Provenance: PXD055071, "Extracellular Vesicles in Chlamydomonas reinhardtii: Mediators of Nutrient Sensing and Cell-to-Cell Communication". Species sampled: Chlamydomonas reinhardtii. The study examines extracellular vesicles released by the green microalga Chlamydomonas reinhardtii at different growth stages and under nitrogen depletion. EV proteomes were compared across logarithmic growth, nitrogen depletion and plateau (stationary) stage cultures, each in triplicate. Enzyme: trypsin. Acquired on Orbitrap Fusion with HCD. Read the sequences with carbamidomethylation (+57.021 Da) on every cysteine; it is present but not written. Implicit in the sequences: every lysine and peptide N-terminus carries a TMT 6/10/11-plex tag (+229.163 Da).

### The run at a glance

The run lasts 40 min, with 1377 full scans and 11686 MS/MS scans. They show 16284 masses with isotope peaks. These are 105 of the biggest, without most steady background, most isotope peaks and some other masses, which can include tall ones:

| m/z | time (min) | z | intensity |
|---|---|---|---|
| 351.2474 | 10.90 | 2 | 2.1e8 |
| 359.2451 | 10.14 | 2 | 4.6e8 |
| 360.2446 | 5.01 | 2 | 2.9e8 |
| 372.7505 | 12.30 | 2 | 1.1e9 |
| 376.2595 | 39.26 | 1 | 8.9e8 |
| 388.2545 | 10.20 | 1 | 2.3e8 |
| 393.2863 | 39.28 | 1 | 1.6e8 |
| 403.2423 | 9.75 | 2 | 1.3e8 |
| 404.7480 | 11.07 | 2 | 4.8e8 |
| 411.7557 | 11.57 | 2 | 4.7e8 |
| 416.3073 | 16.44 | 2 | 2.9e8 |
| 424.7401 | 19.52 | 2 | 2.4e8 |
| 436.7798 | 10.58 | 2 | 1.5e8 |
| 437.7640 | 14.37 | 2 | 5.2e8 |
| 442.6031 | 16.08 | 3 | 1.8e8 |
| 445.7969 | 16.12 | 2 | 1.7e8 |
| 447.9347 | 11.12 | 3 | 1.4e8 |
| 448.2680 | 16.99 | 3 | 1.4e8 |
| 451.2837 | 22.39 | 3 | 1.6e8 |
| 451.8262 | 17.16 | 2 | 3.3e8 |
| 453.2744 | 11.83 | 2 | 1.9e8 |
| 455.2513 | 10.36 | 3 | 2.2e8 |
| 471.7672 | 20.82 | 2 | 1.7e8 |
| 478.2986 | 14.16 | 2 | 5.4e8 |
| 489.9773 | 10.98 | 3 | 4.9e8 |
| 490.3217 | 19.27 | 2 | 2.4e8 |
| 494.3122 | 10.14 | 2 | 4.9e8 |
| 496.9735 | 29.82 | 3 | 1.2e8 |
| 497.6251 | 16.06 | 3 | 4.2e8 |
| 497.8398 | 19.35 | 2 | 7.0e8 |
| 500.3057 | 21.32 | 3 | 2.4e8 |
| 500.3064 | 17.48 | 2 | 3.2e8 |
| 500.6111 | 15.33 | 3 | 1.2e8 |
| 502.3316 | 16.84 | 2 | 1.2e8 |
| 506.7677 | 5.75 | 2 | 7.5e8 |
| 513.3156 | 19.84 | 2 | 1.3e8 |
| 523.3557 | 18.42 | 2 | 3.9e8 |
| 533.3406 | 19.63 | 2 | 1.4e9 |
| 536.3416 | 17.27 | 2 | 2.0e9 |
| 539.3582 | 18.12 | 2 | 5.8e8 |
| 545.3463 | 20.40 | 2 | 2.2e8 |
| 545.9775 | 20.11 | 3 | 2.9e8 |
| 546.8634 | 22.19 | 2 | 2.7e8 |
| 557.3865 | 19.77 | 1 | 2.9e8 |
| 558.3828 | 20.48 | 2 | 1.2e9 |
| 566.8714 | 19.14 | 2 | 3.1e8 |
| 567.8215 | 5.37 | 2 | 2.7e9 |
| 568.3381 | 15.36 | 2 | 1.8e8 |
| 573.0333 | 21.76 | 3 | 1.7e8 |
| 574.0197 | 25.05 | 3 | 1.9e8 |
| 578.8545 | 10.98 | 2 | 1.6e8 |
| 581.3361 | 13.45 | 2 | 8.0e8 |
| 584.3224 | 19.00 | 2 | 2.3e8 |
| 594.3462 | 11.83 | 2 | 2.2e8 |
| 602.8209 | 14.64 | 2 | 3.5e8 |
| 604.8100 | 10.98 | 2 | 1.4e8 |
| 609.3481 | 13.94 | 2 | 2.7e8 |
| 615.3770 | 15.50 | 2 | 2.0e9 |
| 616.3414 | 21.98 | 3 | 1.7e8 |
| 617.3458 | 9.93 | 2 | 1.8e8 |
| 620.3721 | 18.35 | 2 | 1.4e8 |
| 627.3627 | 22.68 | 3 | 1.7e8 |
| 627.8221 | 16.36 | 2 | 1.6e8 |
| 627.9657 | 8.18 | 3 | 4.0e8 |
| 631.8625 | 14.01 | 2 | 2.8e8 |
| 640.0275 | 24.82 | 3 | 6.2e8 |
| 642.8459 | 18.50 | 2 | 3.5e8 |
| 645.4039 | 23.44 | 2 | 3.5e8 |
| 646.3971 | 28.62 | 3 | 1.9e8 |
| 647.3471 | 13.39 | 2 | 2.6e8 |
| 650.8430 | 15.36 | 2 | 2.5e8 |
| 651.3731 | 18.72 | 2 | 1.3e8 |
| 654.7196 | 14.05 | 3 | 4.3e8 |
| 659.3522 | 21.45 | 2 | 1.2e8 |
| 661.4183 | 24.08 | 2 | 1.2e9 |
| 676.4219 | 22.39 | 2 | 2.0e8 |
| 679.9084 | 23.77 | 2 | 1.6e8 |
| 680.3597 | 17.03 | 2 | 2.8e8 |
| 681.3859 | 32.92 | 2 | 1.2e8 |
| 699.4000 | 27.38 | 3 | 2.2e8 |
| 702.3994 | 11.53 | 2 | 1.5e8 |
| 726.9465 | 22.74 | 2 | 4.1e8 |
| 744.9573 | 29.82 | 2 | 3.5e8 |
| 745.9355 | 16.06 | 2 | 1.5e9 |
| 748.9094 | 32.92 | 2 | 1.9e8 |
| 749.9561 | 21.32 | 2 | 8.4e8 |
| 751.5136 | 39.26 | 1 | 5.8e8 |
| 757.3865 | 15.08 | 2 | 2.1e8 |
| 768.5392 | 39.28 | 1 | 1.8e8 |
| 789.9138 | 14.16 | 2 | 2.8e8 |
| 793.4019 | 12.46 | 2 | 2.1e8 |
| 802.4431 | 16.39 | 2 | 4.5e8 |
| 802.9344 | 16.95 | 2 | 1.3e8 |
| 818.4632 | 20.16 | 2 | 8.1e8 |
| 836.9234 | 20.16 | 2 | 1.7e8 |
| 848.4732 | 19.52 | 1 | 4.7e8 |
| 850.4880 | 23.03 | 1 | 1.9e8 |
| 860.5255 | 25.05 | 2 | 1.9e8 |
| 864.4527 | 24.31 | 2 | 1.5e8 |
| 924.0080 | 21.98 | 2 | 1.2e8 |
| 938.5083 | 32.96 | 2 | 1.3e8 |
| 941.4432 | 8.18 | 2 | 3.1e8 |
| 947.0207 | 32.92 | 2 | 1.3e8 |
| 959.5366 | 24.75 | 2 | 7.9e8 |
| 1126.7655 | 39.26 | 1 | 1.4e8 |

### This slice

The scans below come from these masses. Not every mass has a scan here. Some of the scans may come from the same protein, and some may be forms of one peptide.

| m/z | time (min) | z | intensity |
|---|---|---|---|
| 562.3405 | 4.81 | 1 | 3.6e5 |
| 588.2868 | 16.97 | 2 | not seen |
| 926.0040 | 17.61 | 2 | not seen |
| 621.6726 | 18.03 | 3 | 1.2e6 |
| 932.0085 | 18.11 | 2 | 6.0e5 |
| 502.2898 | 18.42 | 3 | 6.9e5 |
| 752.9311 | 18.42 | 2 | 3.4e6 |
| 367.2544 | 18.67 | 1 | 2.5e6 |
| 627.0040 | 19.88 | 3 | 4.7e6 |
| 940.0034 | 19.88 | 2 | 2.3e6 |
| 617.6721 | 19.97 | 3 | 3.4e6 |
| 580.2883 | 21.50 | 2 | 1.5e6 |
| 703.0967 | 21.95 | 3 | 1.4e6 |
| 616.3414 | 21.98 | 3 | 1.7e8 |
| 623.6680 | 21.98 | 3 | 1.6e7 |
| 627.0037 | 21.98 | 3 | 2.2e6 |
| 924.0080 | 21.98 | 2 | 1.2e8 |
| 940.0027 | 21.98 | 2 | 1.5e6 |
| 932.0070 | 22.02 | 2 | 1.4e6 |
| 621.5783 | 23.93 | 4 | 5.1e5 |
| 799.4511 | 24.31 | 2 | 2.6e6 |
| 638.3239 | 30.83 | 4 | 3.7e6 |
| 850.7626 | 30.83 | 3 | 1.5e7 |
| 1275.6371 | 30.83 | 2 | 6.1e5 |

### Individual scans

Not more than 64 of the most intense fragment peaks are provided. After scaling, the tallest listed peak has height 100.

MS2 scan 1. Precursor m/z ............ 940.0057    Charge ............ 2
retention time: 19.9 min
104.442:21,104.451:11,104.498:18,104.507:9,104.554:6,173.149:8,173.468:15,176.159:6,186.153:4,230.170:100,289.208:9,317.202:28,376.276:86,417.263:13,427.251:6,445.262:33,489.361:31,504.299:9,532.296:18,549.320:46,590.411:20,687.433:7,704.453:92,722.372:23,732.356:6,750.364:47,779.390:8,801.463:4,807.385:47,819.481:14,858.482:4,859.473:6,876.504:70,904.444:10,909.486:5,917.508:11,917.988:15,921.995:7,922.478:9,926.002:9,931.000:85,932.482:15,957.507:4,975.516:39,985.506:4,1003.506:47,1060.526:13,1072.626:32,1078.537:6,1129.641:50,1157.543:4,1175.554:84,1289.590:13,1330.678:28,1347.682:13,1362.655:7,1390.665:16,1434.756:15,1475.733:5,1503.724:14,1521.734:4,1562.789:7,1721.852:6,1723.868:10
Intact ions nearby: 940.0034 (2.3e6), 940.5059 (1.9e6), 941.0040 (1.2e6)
Peak assignments: 230.17 = whole tag; 289.21 = a1; 317.20 = b1; 376.28 = y1; 417.26 = a2; 427.25 = b2-H2O; 445.26 = b2; 489.36 = y2; 504.30 = a3; 532.30 = b3; 590.41 = y3; 687.43 = y4-NH3; 704.45 = y4; 722.37 = a4; 732.36 = b4-H2O; 750.36 = b4; 779.39 = a5; 801.46 = y5-H2O; 807.39 = b5; 819.48 = y5; 858.48 = y6-H2O; 859.47 = y6-NH3; 876.50 = y6; 904.44 = b6; 931.00 = parent-H2O^2+; 975.52 = a7; 985.51 = b7-H2O; 1003.51 = b7; 1060.53 = b8; 1072.63 = y8; 1129.64 = y9; 1157.54 = b9-H2O; 1175.55 = b9; 1289.59 = b10; 1330.68 = y10-NH3; 1362.66 = a11; 1390.67 = b11; 1434.76 = y11; 1475.73 = a12; 1503.72 = b12; 1562.79 = y12
Sequence: SQSW[+31.9898]GPVGDNTLK
Conf.: very likely
Other candidates: none in contention
From: Pherophorin domain-containing protein (CHLRE_05g238650v5, A0A2K3DT03)

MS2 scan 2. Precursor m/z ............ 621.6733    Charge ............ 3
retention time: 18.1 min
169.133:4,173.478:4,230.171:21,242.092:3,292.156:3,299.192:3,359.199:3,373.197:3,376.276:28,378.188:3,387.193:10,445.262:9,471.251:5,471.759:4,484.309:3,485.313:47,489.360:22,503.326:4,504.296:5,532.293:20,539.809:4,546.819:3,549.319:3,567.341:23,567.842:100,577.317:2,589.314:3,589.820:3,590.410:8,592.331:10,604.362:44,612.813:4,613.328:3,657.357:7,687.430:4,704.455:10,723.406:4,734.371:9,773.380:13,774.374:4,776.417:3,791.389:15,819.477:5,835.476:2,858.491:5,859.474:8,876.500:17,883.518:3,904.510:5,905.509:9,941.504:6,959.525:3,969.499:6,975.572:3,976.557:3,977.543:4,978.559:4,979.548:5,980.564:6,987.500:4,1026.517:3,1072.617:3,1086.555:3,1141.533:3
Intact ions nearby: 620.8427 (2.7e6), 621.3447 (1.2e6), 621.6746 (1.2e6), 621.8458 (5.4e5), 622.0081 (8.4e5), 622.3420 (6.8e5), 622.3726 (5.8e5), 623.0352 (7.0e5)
Against scan 1, this peptide measures about 16.00 Da lighter. Shared peaks include that scan's b3, y1, y2, y3, y4, y5, y6 and y8. Shifted by that mass: that scan's b4 to 734.37, b5 to 791.39.
Peak assignments: 230.17 = whole tag; 376.28 = y1; 445.26 = b2; 489.36 = y2; 504.30 = a3; 532.29 = b3; 590.41 = y3; 657.36 = y10-H2O^2+; 687.43 = y4-NH3; 704.46 = y4; 734.37 = b4; 773.38 = b5-H2O; 791.39 = b5; 819.48 = y5; 858.49 = y6-H2O; 859.47 = y6-NH3; 876.50 = y6; 969.50 = b7-H2O; 975.57 = y7; 1026.52 = b8-H2O; 1072.62 = y8
Sequence: SQSW[+15.9949]GPVGDNTLK
Conf.: very likely
Other candidates: none in contention
From: Pherophorin domain-containing protein (CHLRE_05g238650v5, A0A2K3DT03)

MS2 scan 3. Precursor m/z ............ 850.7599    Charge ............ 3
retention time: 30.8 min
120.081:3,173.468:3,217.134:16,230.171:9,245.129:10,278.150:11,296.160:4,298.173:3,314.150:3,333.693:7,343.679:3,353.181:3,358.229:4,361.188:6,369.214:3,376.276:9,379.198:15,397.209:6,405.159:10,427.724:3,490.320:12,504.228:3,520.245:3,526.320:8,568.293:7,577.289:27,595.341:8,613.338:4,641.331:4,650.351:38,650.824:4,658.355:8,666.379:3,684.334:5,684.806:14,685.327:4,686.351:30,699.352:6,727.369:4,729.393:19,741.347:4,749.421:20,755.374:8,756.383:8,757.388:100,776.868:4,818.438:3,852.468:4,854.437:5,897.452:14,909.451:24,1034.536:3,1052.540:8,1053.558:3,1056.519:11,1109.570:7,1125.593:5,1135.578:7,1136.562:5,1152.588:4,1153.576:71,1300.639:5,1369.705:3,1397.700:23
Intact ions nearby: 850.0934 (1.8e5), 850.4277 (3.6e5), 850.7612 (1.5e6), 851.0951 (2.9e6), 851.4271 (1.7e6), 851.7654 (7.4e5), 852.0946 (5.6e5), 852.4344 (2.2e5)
Peak assignments: 120.08 = imm F; 217.13 = int. PF-CO; 230.17 = whole tag; 245.13 = int. PF; 278.15 = int. PPT-H2O; 296.16 = int. PPT; 358.23 = b2; 376.28 = y1; 397.21 = int. PPTT; 405.16 = int. PFC; 490.32 = y2; 504.23 = int. PFCV; 520.25 = y6-NH3^2+; 526.32 = b4; 577.29 = y7^2+; 641.33 = int. PPTTPF; 650.35 = y3; 650.82 = y8^2+; 658.36 = a5; 686.35 = b5; 699.35 = y9^2+; 729.39 = a6; 749.42 = y4; 757.39 = b6; 854.44 = b7; 897.45 = y13^2+; 909.45 = y5; 1034.54 = b9-H2O; 1052.54 = b9; 1056.52 = y6; 1135.58 = b10-H2O; 1300.64 = y8; 1397.70 = b12
Sequence: AGPACAPPTTPFPFCVCNK
Conf.: near certain
Other candidates: none in contention
From: Pherophorin domain-containing protein (CHLRE_05g238650v5, A0A2K3DT03)

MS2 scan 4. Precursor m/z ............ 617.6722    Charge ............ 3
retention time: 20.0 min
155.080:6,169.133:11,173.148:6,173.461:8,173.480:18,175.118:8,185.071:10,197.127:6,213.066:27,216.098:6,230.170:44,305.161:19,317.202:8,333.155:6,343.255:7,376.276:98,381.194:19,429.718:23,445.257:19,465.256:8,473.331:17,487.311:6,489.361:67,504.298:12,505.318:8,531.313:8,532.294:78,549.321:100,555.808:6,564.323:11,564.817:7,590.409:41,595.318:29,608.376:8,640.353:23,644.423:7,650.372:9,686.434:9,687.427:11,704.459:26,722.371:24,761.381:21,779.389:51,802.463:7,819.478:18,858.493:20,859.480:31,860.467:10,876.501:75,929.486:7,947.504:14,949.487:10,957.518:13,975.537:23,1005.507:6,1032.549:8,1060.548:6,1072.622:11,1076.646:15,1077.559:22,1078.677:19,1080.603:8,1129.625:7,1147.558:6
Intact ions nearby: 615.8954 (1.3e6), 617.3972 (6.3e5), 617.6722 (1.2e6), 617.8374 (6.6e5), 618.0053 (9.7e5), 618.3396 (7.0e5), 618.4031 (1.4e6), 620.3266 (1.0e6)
Against scan 2, the neutral mass is about 12.00 Da lighter. Recurring here: scan 2's b2, b3, y1, y2, y3, y5, y6 and y8. Shifted by that mass: scan 2's b4 to 722.37, b5 to 779.39.
Peak assignments: 155.08 = int. GP; 169.13 = int. PV-CO; 197.13 = int. PV; 216.10 = int. QS; 230.17 = whole tag; 317.20 = b1; 376.28 = y1; 445.26 = b2; 489.36 = y2; 504.30 = a3; 532.29 = b3; 590.41 = y3; 687.43 = y4-NH3; 722.37 = b4; 761.38 = b5-H2O; 779.39 = b5; 819.48 = y5; 858.49 = y6-H2O; 859.48 = y6-NH3; 876.50 = y6; 1072.62 = y8; 1147.56 = b9
Sequence: SQSW[+3.9949]GPVGDNTLK
Conf.: very likely
Other candidates: none in contention
From: Pherophorin domain-containing protein (CHLRE_05g238650v5, A0A2K3DT03)

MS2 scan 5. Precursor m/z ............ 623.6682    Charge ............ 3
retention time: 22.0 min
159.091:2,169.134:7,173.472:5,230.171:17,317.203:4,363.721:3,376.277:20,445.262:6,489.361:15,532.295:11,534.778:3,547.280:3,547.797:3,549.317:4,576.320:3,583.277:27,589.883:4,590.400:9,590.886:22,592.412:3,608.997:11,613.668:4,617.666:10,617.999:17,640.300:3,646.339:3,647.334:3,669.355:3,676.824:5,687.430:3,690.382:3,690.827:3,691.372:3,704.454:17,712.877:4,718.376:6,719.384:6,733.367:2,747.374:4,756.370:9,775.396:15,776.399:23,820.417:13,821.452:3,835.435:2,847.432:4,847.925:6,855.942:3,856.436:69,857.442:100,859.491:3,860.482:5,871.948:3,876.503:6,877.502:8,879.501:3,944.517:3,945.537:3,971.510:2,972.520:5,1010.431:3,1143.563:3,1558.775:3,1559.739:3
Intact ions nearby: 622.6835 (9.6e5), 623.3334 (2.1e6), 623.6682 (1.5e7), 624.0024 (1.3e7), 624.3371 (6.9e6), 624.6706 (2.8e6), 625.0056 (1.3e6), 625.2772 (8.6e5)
Compared with scan 2, the neutral mass is about 5.98 Da heavier. Recurring here: scan 2's b2, b3, y1, y2 and y4.
Peak assignments: 159.09 = imm W; 230.17 = whole tag; 317.20 = b1; 376.28 = y1; 445.26 = b2; 489.36 = y2; 532.30 = b3; 576.32 = y9^2+; 617.67 = parent-H2O^3+; 618.00 = parent-NH3^3+; 669.36 = y10^2+; 687.43 = y4-NH3; 690.38 = a4; 704.45 = y4; 712.88 = y11^2+; 718.38 = b4; 775.40 = b5; 971.51 = b7
Sequence: SQSWGPVGDNTLK, carrying a sodium ion in place of a proton (+21.982 Da) at an undetermined site
Conf.: very likely
Other candidates: none in contention
From: Pherophorin domain-containing protein (CHLRE_05g238650v5, A0A2K3DT03)

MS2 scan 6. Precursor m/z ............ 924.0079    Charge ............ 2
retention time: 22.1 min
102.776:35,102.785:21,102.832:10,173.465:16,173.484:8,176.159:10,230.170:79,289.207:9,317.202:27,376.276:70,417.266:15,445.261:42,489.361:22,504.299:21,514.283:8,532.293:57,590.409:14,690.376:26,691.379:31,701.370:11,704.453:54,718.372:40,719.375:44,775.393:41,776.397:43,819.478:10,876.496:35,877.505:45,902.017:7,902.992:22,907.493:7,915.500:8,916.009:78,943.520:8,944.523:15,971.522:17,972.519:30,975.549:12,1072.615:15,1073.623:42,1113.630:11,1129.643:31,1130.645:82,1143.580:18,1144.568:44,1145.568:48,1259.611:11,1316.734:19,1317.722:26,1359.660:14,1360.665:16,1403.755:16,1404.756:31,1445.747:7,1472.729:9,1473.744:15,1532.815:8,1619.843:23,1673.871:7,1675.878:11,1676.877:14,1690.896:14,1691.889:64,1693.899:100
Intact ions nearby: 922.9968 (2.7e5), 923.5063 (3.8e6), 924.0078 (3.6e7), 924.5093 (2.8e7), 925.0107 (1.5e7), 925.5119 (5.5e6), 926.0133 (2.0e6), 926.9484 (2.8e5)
Against scan 4, this peptide measures about 3.99 Da lighter. Recurring here: that scan's b2, b3, y1, y2, y3, y5, y6 and y8. Shifted by that mass: scan 4's b4 to 718.37, b5 to 775.39.
Peak assignments: 230.17 = whole tag; 289.21 = a1; 317.20 = b1; 376.28 = y1; 417.27 = a2; 445.26 = b2; 489.36 = y2; 504.30 = a3; 514.28 = b3-H2O; 532.29 = b3; 590.41 = y3; 690.38 = a4; 704.45 = y4; 718.37 = b4; 775.39 = b5; 819.48 = y5; 876.50 = y6; 915.50 = parent-NH3^2+; 943.52 = a7; 971.52 = b7; 1072.62 = y8; 1129.64 = y9
Sequence: SQSWGPVGDNTLK
Conf.: near certain
Other candidates: none in contention
From: Pherophorin domain-containing protein (CHLRE_05g238650v5, A0A2K3DT03)

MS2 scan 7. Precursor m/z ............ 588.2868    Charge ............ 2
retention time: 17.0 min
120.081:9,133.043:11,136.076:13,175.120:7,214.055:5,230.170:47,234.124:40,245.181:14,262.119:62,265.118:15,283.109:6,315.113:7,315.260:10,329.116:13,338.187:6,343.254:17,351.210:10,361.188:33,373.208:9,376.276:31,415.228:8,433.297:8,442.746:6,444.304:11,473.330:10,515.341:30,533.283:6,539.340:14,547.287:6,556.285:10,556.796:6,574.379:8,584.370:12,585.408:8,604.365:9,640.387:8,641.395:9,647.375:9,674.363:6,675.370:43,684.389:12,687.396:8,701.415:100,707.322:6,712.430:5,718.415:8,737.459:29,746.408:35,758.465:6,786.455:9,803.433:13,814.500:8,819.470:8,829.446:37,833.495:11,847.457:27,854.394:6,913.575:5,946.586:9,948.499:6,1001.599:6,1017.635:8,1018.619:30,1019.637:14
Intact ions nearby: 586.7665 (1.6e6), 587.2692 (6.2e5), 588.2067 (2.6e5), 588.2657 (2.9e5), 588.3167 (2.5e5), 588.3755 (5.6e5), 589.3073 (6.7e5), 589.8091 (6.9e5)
Peak assignments: 133.04 = imm C(cam); 136.08 = imm Y; 230.17 = whole tag; 265.12 = y2-CH4SO; 315.26 = a1; 329.12 = y2; 343.25 = b1; 444.30 = b2; 515.34 = b3; 556.29 = parent-CH4SO^2+; 647.38 = a4; 675.37 = b4; 718.42 = a5; 746.41 = b5; 829.45 = b6-H2O; 847.46 = b6
Sequence: ITACATM[+15.9949]Y
Conf.: near certain
Other candidates: none in contention
From: Pherophorin domain-containing protein (CHLRE_05g238650v5, A0A2K3DT03)

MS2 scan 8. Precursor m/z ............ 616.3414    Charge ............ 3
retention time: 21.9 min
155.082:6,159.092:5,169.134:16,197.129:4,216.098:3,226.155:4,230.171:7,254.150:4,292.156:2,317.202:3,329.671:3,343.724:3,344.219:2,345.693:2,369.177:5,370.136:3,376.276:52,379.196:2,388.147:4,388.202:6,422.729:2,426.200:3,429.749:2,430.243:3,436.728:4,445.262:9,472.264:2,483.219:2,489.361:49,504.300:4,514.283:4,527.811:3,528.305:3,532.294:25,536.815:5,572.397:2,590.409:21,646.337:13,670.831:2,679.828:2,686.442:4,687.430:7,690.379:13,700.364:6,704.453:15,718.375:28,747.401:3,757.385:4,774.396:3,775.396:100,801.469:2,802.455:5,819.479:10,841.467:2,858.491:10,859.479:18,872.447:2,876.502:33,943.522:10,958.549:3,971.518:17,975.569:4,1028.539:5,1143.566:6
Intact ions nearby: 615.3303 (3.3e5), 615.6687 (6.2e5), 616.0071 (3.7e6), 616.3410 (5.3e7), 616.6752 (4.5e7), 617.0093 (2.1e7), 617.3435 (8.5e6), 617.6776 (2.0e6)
Same neutral mass as scan 6, at another charge and at about the same time. Shared peaks include scan 6's b5, b7, y1, y2, y3, y4, y5 and y6.
Peak assignments: 155.08 = int. GP; 159.09 = imm W; 169.13 = int. PV-CO; 197.13 = int. PV; 216.10 = int. QS; 230.17 = whole tag; 254.15 = int. GPV; 317.20 = b1; 343.72 = y4-H2O^2+; 344.22 = y4-NH3^2+; 369.18 = int. PVGD; 376.28 = y1; 388.15 = int. GDNT; 429.75 = y6-H2O^2+; 430.24 = y6-NH3^2+; 445.26 = b2; 483.22 = int. PVGDN; 489.36 = y2; 504.30 = a3; 514.28 = b3-H2O; 527.81 = y8-H2O^2+; 528.31 = y8-NH3^2+; 532.29 = b3; 536.82 = y8^2+; 572.40 = y3-H2O; 590.41 = y3; 686.44 = y4-H2O; 687.43 = y4-NH3; 690.38 = a4; 700.36 = b4-H2O; 704.45 = y4; 718.38 = b4; 747.40 = a5; 757.39 = b5-H2O; 775.40 = b5; 801.47 = y5-H2O; 802.46 = y5-NH3; 819.48 = y5; 858.49 = y6-H2O; 859.48 = y6-NH3; 872.45 = b6; 876.50 = y6; 943.52 = a7; 958.55 = y7-NH3; 971.52 = b7; 975.57 = y7; 1028.54 = b8; 1143.57 = b9
Sequence: SQSWGPVGDNTLK
Conf.: near certain
Other candidates: none in contention
From: Pherophorin domain-containing protein (CHLRE_05g238650v5, A0A2K3DT03)

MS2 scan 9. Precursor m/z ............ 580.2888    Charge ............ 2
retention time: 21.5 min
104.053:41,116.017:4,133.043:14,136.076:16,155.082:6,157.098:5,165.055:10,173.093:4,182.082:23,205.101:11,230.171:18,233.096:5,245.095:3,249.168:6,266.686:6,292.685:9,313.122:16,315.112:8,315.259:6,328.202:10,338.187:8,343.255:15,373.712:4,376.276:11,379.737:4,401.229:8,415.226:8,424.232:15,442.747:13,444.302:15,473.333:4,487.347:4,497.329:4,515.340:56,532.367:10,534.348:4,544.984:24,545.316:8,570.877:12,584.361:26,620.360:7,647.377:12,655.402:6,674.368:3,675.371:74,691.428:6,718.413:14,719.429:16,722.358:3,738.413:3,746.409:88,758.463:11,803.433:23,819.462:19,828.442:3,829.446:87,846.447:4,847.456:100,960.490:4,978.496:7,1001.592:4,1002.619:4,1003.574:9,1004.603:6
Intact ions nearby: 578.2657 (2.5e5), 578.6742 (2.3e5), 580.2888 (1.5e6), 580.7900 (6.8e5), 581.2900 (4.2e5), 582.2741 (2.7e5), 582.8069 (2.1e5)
Relative to scan 7, this peptide measures about 16.00 Da lighter. Recurring here: scan 7's b1, b2, b3, b4, b5 and b6. Moved by the same mass: scan 7's y2 to 313.12.
Peak assignments: 104.05 = imm M; 133.04 = imm C(cam); 136.08 = imm Y; 155.08 = int. TA-H2O; 173.09 = int. TA; 182.08 = y1; 205.10 = int. TM-CO; 230.17 = whole tag; 233.10 = int. TM; 313.12 = y2; 315.26 = a1; 343.26 = b1; 444.30 = b2; 487.35 = a3; 497.33 = b3-H2O; 515.34 = b3; 647.38 = a4; 675.37 = b4; 718.41 = a5; 746.41 = b5; 819.46 = a6; 829.45 = b6-H2O; 847.46 = b6; 960.49 = b7-H2O; 978.50 = b7
Sequence: ITACATMY
Conf.: near certain
Other candidates: none in contention
From: Pherophorin domain-containing protein (CHLRE_05g238650v5, A0A2K3DT03)

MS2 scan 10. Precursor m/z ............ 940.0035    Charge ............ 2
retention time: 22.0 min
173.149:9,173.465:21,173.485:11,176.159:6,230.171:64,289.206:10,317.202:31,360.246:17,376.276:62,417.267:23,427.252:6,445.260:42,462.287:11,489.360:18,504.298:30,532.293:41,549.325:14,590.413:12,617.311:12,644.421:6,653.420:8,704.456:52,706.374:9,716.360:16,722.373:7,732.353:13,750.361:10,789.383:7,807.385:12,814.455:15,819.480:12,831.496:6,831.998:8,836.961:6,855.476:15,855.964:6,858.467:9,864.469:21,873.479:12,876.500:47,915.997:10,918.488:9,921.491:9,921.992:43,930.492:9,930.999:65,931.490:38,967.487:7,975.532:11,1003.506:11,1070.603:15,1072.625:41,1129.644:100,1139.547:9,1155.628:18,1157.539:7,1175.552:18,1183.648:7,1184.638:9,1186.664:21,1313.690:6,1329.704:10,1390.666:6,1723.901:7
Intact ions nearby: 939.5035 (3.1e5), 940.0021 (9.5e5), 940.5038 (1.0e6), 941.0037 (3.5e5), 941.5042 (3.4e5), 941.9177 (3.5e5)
The same precursor as scan 1, but 2 min later. The peaks in common include scan 1's y1, y2, y3, y4, y5, y6, y8 and y9.
Peak assignments: 230.17 = whole tag; 289.21 = a1; 317.20 = b1; 376.28 = y1; 417.27 = a2; 427.25 = b2-H2O; 445.26 = b2; 489.36 = y2; 504.30 = a3; 532.29 = b3; 590.41 = y3; 704.46 = y4; 722.37 = a4; 732.35 = b4-H2O; 750.36 = b4; 789.38 = b5-H2O; 807.39 = b5; 819.48 = y5; 876.50 = y6; 931.00 = parent-H2O^2+; 931.49 = parent-NH3^2+; 1003.51 = b7; 1072.63 = y8; 1129.64 = y9; 1157.54 = b9-H2O; 1175.55 = b9; 1329.70 = y10-H2O
Sequence: SQSW[+31.9898]GPVGDNTLK
Conf.: very likely
Other candidates: none in contention
From: Pherophorin domain-containing protein (CHLRE_05g238650v5, A0A2K3DT03)

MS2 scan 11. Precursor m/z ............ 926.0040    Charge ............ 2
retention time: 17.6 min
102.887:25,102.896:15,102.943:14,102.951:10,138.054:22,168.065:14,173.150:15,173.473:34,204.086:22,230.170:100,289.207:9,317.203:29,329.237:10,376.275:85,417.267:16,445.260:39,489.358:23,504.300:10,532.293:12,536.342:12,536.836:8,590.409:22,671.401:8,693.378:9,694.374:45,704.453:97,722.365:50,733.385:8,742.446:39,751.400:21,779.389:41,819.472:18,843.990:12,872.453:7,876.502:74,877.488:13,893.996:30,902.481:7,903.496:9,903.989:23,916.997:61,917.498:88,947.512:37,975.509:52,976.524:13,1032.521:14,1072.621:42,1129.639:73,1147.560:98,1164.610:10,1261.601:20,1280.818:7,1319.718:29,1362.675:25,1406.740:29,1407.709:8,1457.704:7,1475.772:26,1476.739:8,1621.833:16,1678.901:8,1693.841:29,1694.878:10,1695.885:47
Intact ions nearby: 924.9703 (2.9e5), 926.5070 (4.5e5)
The same neutral mass as scan 4, at another charge, but 2 min earlier. Recurring here: scan 4's b5, b9, y1, y2, y3, y5, y6 and y8.
Peak assignments: 230.17 = whole tag; 289.21 = a1; 317.20 = b1; 376.28 = y1; 417.27 = a2; 445.26 = b2; 489.36 = y2; 504.30 = a3; 532.29 = b3; 590.41 = y3; 694.37 = a4; 704.45 = y4; 722.37 = b4; 779.39 = b5; 819.47 = y5; 876.50 = y6; 917.00 = parent-H2O^2+; 917.50 = parent-NH3^2+; 947.51 = a7; 975.51 = b7; 1032.52 = b8; 1072.62 = y8; 1129.64 = y9; 1147.56 = b9; 1261.60 = b10; 1319.72 = y10; 1406.74 = y11; 1457.70 = b12-H2O
Sequence: SQSW[+3.9949]GPVGDNTLK
Conf.: very likely
Other candidates: none in contention
From: Pherophorin domain-containing protein (CHLRE_05g238650v5, A0A2K3DT03)

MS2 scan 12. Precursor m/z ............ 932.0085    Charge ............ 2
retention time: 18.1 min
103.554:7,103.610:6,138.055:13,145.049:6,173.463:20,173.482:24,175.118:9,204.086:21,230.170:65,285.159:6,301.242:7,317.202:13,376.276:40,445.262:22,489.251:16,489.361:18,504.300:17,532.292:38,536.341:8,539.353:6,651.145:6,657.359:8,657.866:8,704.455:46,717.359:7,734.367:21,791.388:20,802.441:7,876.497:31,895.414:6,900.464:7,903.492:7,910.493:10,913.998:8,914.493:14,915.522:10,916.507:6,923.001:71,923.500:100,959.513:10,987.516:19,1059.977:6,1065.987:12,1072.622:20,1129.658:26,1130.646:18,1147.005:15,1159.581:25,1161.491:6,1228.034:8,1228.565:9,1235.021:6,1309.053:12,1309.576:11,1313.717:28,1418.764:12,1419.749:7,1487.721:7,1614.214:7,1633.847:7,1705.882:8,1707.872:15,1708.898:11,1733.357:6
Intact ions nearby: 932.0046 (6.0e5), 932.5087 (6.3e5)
The same neutral mass as scan 2, in a different charge state and at about the same time. Recurring here: that scan's b3, b4, b5, y1, y2, y4, y6 and y8.
Peak assignments: 230.17 = whole tag; 317.20 = b1; 376.28 = y1; 445.26 = b2; 489.36 = y2; 504.30 = a3; 532.29 = b3; 657.36 = y10-H2O^2+; 657.87 = y10-H2O^2+ isotope; 704.46 = y4; 734.37 = b4; 791.39 = b5; 802.44 = y5-NH3; 876.50 = y6; 923.00 = parent-H2O^2+; 923.50 = parent-NH3^2+; 959.51 = a7; 987.52 = b7; 1072.62 = y8; 1129.66 = y9; 1159.58 = b9; 1313.72 = y10-H2O; 1418.76 = y11; 1487.72 = b12
Sequence: SQSW[+15.9949]GPVGDNTLK
Conf.: very likely
Other candidates: none in contention
From: Pherophorin domain-containing protein (CHLRE_05g238650v5, A0A2K3DT03)

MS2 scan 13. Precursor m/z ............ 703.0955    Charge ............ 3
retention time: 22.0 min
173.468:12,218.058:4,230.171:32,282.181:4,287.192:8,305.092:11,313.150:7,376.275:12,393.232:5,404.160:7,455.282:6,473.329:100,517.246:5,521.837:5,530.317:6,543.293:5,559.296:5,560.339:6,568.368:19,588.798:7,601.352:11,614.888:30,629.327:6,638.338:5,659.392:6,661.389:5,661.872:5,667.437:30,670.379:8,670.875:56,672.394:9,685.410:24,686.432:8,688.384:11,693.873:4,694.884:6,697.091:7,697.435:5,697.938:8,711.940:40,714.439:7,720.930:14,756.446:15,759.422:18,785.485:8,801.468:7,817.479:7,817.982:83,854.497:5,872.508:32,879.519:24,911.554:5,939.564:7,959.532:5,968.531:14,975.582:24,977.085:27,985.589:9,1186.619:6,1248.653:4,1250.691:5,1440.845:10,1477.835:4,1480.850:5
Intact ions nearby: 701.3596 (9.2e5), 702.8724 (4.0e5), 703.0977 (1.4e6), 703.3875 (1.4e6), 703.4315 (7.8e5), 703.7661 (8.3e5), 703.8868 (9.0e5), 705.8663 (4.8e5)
Peak assignments: 230.17 = whole tag; 282.18 = int. PAL; 287.19 = b1; 376.28 = y1; 455.28 = b3; 473.33 = y2; 521.84 = y5^2+; 568.37 = b4; 614.89 = y7^2+; 659.39 = int. DSVK; 667.44 = b5; 672.39 = y8^2+; 685.41 = y4; 697.09 = parent-H2O^3+; 711.94 = b10^2+; 720.93 = y9^2+; 756.45 = int. PDSVK; 817.98 = b12^2+; 879.52 = b7; 1440.85 = y9
Sequence: GPALVPDSVKPDPK
Conf.: near certain
Other candidates: none in contention
From: Laccase (CHLRE_01g031500v5, A0A2K3E6T3)

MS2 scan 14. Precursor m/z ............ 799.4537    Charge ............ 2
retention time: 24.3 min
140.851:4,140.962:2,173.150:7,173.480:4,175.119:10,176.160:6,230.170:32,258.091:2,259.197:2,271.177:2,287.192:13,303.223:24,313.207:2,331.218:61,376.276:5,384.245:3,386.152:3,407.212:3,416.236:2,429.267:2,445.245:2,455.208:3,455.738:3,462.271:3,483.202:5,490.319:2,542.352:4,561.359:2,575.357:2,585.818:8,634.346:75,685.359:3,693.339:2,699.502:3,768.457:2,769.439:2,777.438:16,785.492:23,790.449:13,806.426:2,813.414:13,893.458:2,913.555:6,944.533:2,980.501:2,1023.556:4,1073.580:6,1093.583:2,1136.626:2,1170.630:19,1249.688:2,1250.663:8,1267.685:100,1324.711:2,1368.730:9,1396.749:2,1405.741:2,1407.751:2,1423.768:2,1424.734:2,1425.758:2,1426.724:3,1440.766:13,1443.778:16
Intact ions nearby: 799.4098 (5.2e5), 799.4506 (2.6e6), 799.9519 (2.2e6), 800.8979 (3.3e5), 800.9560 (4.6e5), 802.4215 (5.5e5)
Peak assignments: 175.12 = y1; 230.17 = whole tag; 258.09 = int. PC; 271.18 = y2-NH3; 303.22 = a1; 331.22 = b1; 384.25 = y7-H2O^2+; 386.15 = int. PCQ; 445.25 = y4-NH3; 462.27 = y4; 483.20 = int. PPCQ; 575.36 = y5; 585.82 = y10^2+; 634.35 = y11^2+; 685.36 = b4; 693.34 = int. PPCQPL; 768.46 = y7-NH3; 785.49 = y7; 790.45 = parent-H2O^2+; 813.41 = b5; 913.56 = y8; 1023.56 = b7; 1073.58 = y9; 1136.63 = b8; 1170.63 = y10; 1249.69 = y11-H2O; 1250.66 = y11-NH3; 1267.69 = y11; 1423.77 = b11
Sequence: TPPCQPLLSSLR
Conf.: near certain
Other candidates: none in contention
From: Laccase (CHLRE_01g031500v5, A0A2K3E6T3)

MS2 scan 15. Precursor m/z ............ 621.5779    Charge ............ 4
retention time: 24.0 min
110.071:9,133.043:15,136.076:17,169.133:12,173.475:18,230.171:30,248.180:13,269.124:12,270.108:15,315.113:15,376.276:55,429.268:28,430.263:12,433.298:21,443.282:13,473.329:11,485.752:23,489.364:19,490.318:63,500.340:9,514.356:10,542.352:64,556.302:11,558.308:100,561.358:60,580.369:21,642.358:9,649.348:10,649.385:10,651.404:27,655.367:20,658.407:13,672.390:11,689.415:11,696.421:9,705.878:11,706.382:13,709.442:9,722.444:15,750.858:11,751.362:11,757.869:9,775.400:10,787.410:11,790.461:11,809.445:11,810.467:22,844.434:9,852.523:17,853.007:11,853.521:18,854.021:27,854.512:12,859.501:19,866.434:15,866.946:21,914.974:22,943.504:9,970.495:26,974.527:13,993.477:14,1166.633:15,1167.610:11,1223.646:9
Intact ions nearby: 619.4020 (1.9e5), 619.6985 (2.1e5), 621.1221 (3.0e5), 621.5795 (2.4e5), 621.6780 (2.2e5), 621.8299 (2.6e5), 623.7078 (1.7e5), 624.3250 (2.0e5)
Peak assignments: 110.07 = imm H; 136.08 = imm Y; 230.17 = whole tag; 376.28 = y1; 443.28 = b2; 556.30 = y8^2+; 558.31 = b3; 580.37 = y3; 651.40 = y4; 655.37 = b4; 705.88 = y10^2+; 706.38 = y10^2+ isotope; 722.44 = y5; 787.41 = y11^2+; 809.45 = b6; 859.50 = y6; 866.43 = y13^2+; 914.97 = y14^2+; 974.53 = y7
Sequence: VNDPPGTYLWHDHAAGFK
Conf.: near certain
Other candidates: none in contention
From: Laccase (CHLRE_01g031500v5, A0A2K3E6T3)

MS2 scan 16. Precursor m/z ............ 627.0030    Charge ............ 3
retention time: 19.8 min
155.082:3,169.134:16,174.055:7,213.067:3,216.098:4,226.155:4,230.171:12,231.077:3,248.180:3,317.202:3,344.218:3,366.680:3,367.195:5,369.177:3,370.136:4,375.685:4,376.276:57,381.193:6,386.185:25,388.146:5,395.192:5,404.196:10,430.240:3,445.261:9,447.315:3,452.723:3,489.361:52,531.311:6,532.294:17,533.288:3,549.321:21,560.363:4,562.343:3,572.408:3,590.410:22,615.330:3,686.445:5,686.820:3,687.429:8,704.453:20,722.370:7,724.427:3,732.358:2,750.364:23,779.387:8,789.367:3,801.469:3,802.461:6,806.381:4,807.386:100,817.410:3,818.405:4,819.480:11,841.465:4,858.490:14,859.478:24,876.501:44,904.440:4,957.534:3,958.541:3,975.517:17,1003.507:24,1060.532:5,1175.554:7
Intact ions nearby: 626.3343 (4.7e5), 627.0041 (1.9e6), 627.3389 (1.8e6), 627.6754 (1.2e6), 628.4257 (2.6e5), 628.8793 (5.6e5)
The same neutral mass as scan 10, in a different charge state, but 2 min earlier. Recurring here: scan 10's b7, b9, y1, y2, y3, y4, y5 and y6.
Peak assignments: 155.08 = int. GP; 216.10 = int. QS; 230.17 = whole tag; 317.20 = b1; 344.22 = y4-NH3^2+; 369.18 = int. PVGD; 376.28 = y1; 388.15 = int. GDNT; 430.24 = y6-NH3^2+; 445.26 = b2; 489.36 = y2; 532.29 = b3; 590.41 = y3; 686.45 = y4-H2O; 687.43 = y4-NH3; 704.45 = y4; 722.37 = a4; 732.36 = b4-H2O; 750.36 = b4; 779.39 = a5; 801.47 = y5-H2O; 802.46 = y5-NH3; 807.39 = b5; 819.48 = y5; 858.49 = y6-H2O; 859.48 = y6-NH3; 876.50 = y6; 904.44 = b6; 958.54 = y7-NH3; 975.52 = a7; 1003.51 = b7; 1060.53 = b8; 1175.55 = b9
Sequence: SQSW[+31.9898]GPVGDNTLK
Conf.: very likely
Other candidates: none in contention
From: Pherophorin domain-containing protein (CHLRE_05g238650v5, A0A2K3DT03)

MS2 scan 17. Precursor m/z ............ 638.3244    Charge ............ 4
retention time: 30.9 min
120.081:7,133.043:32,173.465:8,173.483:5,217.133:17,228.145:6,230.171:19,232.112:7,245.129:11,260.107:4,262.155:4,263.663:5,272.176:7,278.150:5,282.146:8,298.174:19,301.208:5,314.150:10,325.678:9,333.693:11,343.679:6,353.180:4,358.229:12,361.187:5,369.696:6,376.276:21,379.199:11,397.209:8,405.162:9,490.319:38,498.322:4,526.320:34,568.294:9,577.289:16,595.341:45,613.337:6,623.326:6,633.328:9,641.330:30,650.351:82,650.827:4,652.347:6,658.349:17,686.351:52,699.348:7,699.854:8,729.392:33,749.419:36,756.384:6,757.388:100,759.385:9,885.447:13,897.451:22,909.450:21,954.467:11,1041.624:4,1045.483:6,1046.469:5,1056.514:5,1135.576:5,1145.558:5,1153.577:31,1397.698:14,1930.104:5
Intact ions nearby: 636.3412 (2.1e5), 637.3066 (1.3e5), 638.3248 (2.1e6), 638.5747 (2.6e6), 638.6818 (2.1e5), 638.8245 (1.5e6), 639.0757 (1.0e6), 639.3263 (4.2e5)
The same neutral mass as scan 3, in a different charge state and at about the same time. Recurring here: scan 3's y3, y4, y5, y6, y7^2+, y8^2+, y9^2+ and y13^2+.
Peak assignments: 120.08 = imm F; 133.04 = imm C(cam); 217.13 = int. PF-CO; 230.17 = whole tag; 232.11 = int. CV-CO; 245.13 = int. PF; 260.11 = int. CV; 301.21 = b1; 325.68 = y3^2+; 358.23 = b2; 376.28 = y1; 397.21 = int. PPTT; 405.16 = int. PFC; 490.32 = y2; 498.32 = a4; 526.32 = b4; 577.29 = y7^2+; 633.33 = y3-NH3; 641.33 = int. PPTTPF; 650.35 = y3; 650.83 = y8^2+; 686.35 = b5; 699.35 = y9^2+; 699.85 = y9^2+ isotope; 729.39 = a6; 749.42 = y4; 757.39 = b6; 897.45 = y13^2+; 909.45 = y5; 1056.51 = y6; 1135.58 = b10-H2O; 1397.70 = b12
Sequence: AGPACAPPTTPFPFCVCNK
Conf.: near certain
Other candidates: none in contention
From: Pherophorin domain-containing protein (CHLRE_05g238650v5, A0A2K3DT03)

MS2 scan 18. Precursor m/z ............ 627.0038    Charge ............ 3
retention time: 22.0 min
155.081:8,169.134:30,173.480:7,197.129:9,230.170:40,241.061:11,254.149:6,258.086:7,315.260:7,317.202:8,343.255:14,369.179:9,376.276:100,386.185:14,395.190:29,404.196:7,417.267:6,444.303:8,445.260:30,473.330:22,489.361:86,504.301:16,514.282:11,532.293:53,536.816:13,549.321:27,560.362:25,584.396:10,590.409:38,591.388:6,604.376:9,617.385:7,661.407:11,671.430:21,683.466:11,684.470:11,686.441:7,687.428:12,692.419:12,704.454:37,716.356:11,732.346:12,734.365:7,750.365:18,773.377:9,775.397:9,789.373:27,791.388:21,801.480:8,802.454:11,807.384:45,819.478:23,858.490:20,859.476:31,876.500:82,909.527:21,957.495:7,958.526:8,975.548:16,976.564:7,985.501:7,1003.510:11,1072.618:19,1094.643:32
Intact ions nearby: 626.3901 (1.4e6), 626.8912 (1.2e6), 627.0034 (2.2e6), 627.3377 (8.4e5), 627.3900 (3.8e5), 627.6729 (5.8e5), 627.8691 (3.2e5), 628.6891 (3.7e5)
Same precursor as scan 16, but 2 min later. Shared peaks include that scan's b5, b7, y1, y2, y3, y4, y5 and y6.
Peak assignments: 155.08 = int. GP; 169.13 = int. PV-CO; 197.13 = int. PV; 230.17 = whole tag; 254.15 = int. GPV; 317.20 = b1; 369.18 = int. PVGD; 376.28 = y1; 417.27 = a2; 445.26 = b2; 489.36 = y2; 504.30 = a3; 514.28 = b3-H2O; 532.29 = b3; 536.82 = y8^2+; 590.41 = y3; 686.44 = y4-H2O; 687.43 = y4-NH3; 704.45 = y4; 732.35 = b4-H2O; 750.37 = b4; 789.37 = b5-H2O; 802.45 = y5-NH3; 807.38 = b5; 819.48 = y5; 858.49 = y6-H2O; 859.48 = y6-NH3; 876.50 = y6; 985.50 = b7-H2O; 1003.51 = b7; 1072.62 = y8
Sequence: SQSW[+31.9898]GPVGDNTLK
Conf.: very likely
Other candidates: none in contention
From: Pherophorin domain-containing protein (CHLRE_05g238650v5, A0A2K3DT03)

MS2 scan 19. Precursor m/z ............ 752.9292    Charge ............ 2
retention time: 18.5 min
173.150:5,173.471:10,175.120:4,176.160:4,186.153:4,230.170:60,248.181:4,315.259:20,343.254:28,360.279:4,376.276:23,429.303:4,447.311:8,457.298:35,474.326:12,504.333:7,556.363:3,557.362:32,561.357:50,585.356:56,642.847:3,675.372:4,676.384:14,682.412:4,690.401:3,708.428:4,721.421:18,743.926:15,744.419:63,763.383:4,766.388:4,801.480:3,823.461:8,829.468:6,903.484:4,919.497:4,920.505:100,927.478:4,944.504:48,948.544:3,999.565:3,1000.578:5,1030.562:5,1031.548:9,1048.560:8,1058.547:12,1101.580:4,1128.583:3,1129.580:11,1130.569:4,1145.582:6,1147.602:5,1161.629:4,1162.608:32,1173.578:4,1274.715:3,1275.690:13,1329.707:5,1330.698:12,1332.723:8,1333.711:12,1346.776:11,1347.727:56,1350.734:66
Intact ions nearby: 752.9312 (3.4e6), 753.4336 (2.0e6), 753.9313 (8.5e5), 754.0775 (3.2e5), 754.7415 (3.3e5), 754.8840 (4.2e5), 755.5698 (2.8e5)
Peak assignments: 230.17 = whole tag; 315.26 = a1; 343.25 = b1; 376.28 = y1; 429.30 = a2; 447.31 = y2; 457.30 = b2; 557.36 = a3; 561.36 = y3; 585.36 = b3; 676.38 = y4; 682.41 = b4; 743.93 = parent-H2O^2+; 744.42 = parent-NH3^2+; 801.48 = a5; 829.47 = b5; 903.48 = y6-NH3; 920.51 = y6; 927.48 = b6-NH3; 944.50 = b6; 1030.56 = y7-H2O; 1048.56 = y7; 1058.55 = b7; 1129.58 = b8; 1145.58 = y8-NH3; 1162.61 = y8
Sequence: LNQPFDNAK
Conf.: near certain
Other candidates: none in contention
From: Laccase (CHLRE_01g031500v5, A0A2K3E6T3)

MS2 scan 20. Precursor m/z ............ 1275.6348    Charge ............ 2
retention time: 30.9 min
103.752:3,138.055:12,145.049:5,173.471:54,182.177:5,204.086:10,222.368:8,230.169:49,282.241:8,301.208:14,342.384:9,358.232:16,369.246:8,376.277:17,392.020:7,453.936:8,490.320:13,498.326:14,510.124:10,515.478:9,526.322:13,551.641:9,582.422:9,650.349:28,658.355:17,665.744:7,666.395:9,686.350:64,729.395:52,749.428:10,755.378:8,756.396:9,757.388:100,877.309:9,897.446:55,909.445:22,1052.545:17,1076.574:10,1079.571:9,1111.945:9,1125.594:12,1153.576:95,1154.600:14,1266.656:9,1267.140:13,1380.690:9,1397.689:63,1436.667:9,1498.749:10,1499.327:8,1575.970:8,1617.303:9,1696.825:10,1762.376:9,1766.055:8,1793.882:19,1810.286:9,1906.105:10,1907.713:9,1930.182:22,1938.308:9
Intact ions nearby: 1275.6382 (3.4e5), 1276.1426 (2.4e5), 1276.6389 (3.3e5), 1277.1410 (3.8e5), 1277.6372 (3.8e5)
Same neutral mass as scan 3, at another charge and at about the same time. The peaks in common include that scan's b9, b12, y1, y2, y3, y4, y5 and y13^2+.
Peak assignments: 230.17 = whole tag; 301.21 = b1; 358.23 = b2; 376.28 = y1; 490.32 = y2; 498.33 = a4; 526.32 = b4; 650.35 = y3; 658.36 = a5; 686.35 = b5; 729.40 = a6; 749.43 = y4; 757.39 = b6; 897.45 = y13^2+; 909.45 = y5; 1052.55 = b9; 1125.59 = a10; 1153.58 = b10; 1266.66 = parent-H2O^2+; 1267.14 = parent-NH3^2+; 1380.69 = y9-NH3; 1397.69 = b12; 1498.75 = y10; 1696.83 = y12; 1793.88 = y13
Sequence: AGPACAPPTTPFPFCVCNK
Conf.: near certain
Other candidates: none in contention
From: Pherophorin domain-containing protein (CHLRE_05g238650v5, A0A2K3DT03)

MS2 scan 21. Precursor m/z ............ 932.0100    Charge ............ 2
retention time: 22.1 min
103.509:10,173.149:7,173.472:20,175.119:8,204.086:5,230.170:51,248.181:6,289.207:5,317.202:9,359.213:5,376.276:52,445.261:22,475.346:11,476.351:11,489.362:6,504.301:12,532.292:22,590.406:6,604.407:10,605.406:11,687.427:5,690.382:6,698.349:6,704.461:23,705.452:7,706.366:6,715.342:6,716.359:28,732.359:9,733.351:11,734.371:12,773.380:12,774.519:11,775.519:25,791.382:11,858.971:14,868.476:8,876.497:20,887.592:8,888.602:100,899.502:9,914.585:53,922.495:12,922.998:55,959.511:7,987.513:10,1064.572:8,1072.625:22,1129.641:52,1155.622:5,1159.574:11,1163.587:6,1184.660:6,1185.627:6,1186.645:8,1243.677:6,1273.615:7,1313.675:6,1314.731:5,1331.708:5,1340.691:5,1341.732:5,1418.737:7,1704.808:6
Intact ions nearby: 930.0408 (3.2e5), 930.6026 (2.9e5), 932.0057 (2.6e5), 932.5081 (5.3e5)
The same precursor as scan 12, but 4 min later. The peaks in common include that scan's b9, y1, y2, y4, y6, y8, y9 and y11.
Peak assignments: 230.17 = whole tag; 289.21 = a1; 317.20 = b1; 376.28 = y1; 445.26 = b2; 489.36 = y2; 504.30 = a3; 532.29 = b3; 590.41 = y3; 687.43 = y4-NH3; 704.46 = y4; 716.36 = b4-H2O; 734.37 = b4; 773.38 = b5-H2O; 791.38 = b5; 876.50 = y6; 923.00 = parent-H2O^2+; 959.51 = a7; 987.51 = b7; 1072.63 = y8; 1129.64 = y9; 1159.57 = b9; 1273.62 = b10; 1331.71 = y10; 1418.74 = y11
Sequence: SQSW[+15.9949]GPVGDNTLK
Conf.: very likely
Other candidates: none in contention
From: Pherophorin domain-containing protein (CHLRE_05g238650v5, A0A2K3DT03)

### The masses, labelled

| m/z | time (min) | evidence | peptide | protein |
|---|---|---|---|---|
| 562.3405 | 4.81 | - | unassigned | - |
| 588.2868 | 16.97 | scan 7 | ITACATM[+15.9949]Y | Pherophorin domain-containing protein (A0A2K3DT03) |
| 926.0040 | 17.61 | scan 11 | SQSW[+3.9949]GPVGDNTLK | Pherophorin domain-containing protein (A0A2K3DT03) |
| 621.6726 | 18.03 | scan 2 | SQSW[+15.9949]GPVGDNTLK | Pherophorin domain-containing protein (A0A2K3DT03) |
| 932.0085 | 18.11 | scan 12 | SQSW[+15.9949]GPVGDNTLK | Pherophorin domain-containing protein (A0A2K3DT03) |
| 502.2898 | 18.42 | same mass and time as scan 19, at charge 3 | LNQPFDNAK | Laccase (A0A2K3E6T3) |
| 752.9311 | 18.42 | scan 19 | LNQPFDNAK | Laccase (A0A2K3E6T3) |
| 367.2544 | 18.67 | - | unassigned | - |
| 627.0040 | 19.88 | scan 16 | SQSW[+31.9898]GPVGDNTLK | Pherophorin domain-containing protein (A0A2K3DT03) |
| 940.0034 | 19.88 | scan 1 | SQSW[+31.9898]GPVGDNTLK | Pherophorin domain-containing protein (A0A2K3DT03) |
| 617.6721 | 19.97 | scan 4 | SQSW[+3.9949]GPVGDNTLK | Pherophorin domain-containing protein (A0A2K3DT03) |
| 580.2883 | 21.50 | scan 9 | ITACATMY | Pherophorin domain-containing protein (A0A2K3DT03) |
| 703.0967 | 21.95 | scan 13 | GPALVPDSVKPDPK | Laccase (A0A2K3E6T3) |
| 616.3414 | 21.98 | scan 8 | SQSWGPVGDNTLK | Pherophorin domain-containing protein (A0A2K3DT03) |
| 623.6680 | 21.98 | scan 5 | SQSWGPVGDNTLK with a sodium ion in place of a proton (+21.982 Da); the site is not settled | Pherophorin domain-containing protein (A0A2K3DT03) |
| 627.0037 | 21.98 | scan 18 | SQSW[+31.9898]GPVGDNTLK | Pherophorin domain-containing protein (A0A2K3DT03) |
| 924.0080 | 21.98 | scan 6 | SQSWGPVGDNTLK | Pherophorin domain-containing protein (A0A2K3DT03) |
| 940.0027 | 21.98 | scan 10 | SQSW[+31.9898]GPVGDNTLK | Pherophorin domain-containing protein (A0A2K3DT03) |
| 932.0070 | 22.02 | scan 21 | SQSW[+15.9949]GPVGDNTLK | Pherophorin domain-containing protein (A0A2K3DT03) |
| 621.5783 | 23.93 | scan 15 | VNDPPGTYLWHDHAAGFK | Laccase (A0A2K3E6T3) |
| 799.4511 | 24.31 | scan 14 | TPPCQPLLSSLR | Laccase (A0A2K3E6T3) |
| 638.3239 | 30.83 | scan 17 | AGPACAPPTTPFPFCVCNK | Pherophorin domain-containing protein (A0A2K3DT03) |
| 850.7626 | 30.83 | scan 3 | AGPACAPPTTPFPFCVCNK | Pherophorin domain-containing protein (A0A2K3DT03) |
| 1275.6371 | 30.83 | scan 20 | AGPACAPPTTPFPFCVCNK | Pherophorin domain-containing protein (A0A2K3DT03) |

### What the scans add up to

- Scans 1, 2, 3, 4, 5, 6, 7, 8, 9, 10, 11, 12, 16, 17, 18, 20 and 21: 3 peptides of Pherophorin domain-containing protein (CHLRE_05g238650v5, A0A2K3DT03). These scans cover residues 338-345, 398-416 and 489-501 of its 558 residues.
- Scans 13, 14, 15 and 19: 4 peptides of Laccase (CHLRE_01g031500v5, A0A2K3E6T3). These scans cover residues 26-39, 142-159, 222-230 and 488-499 of its 719 residues.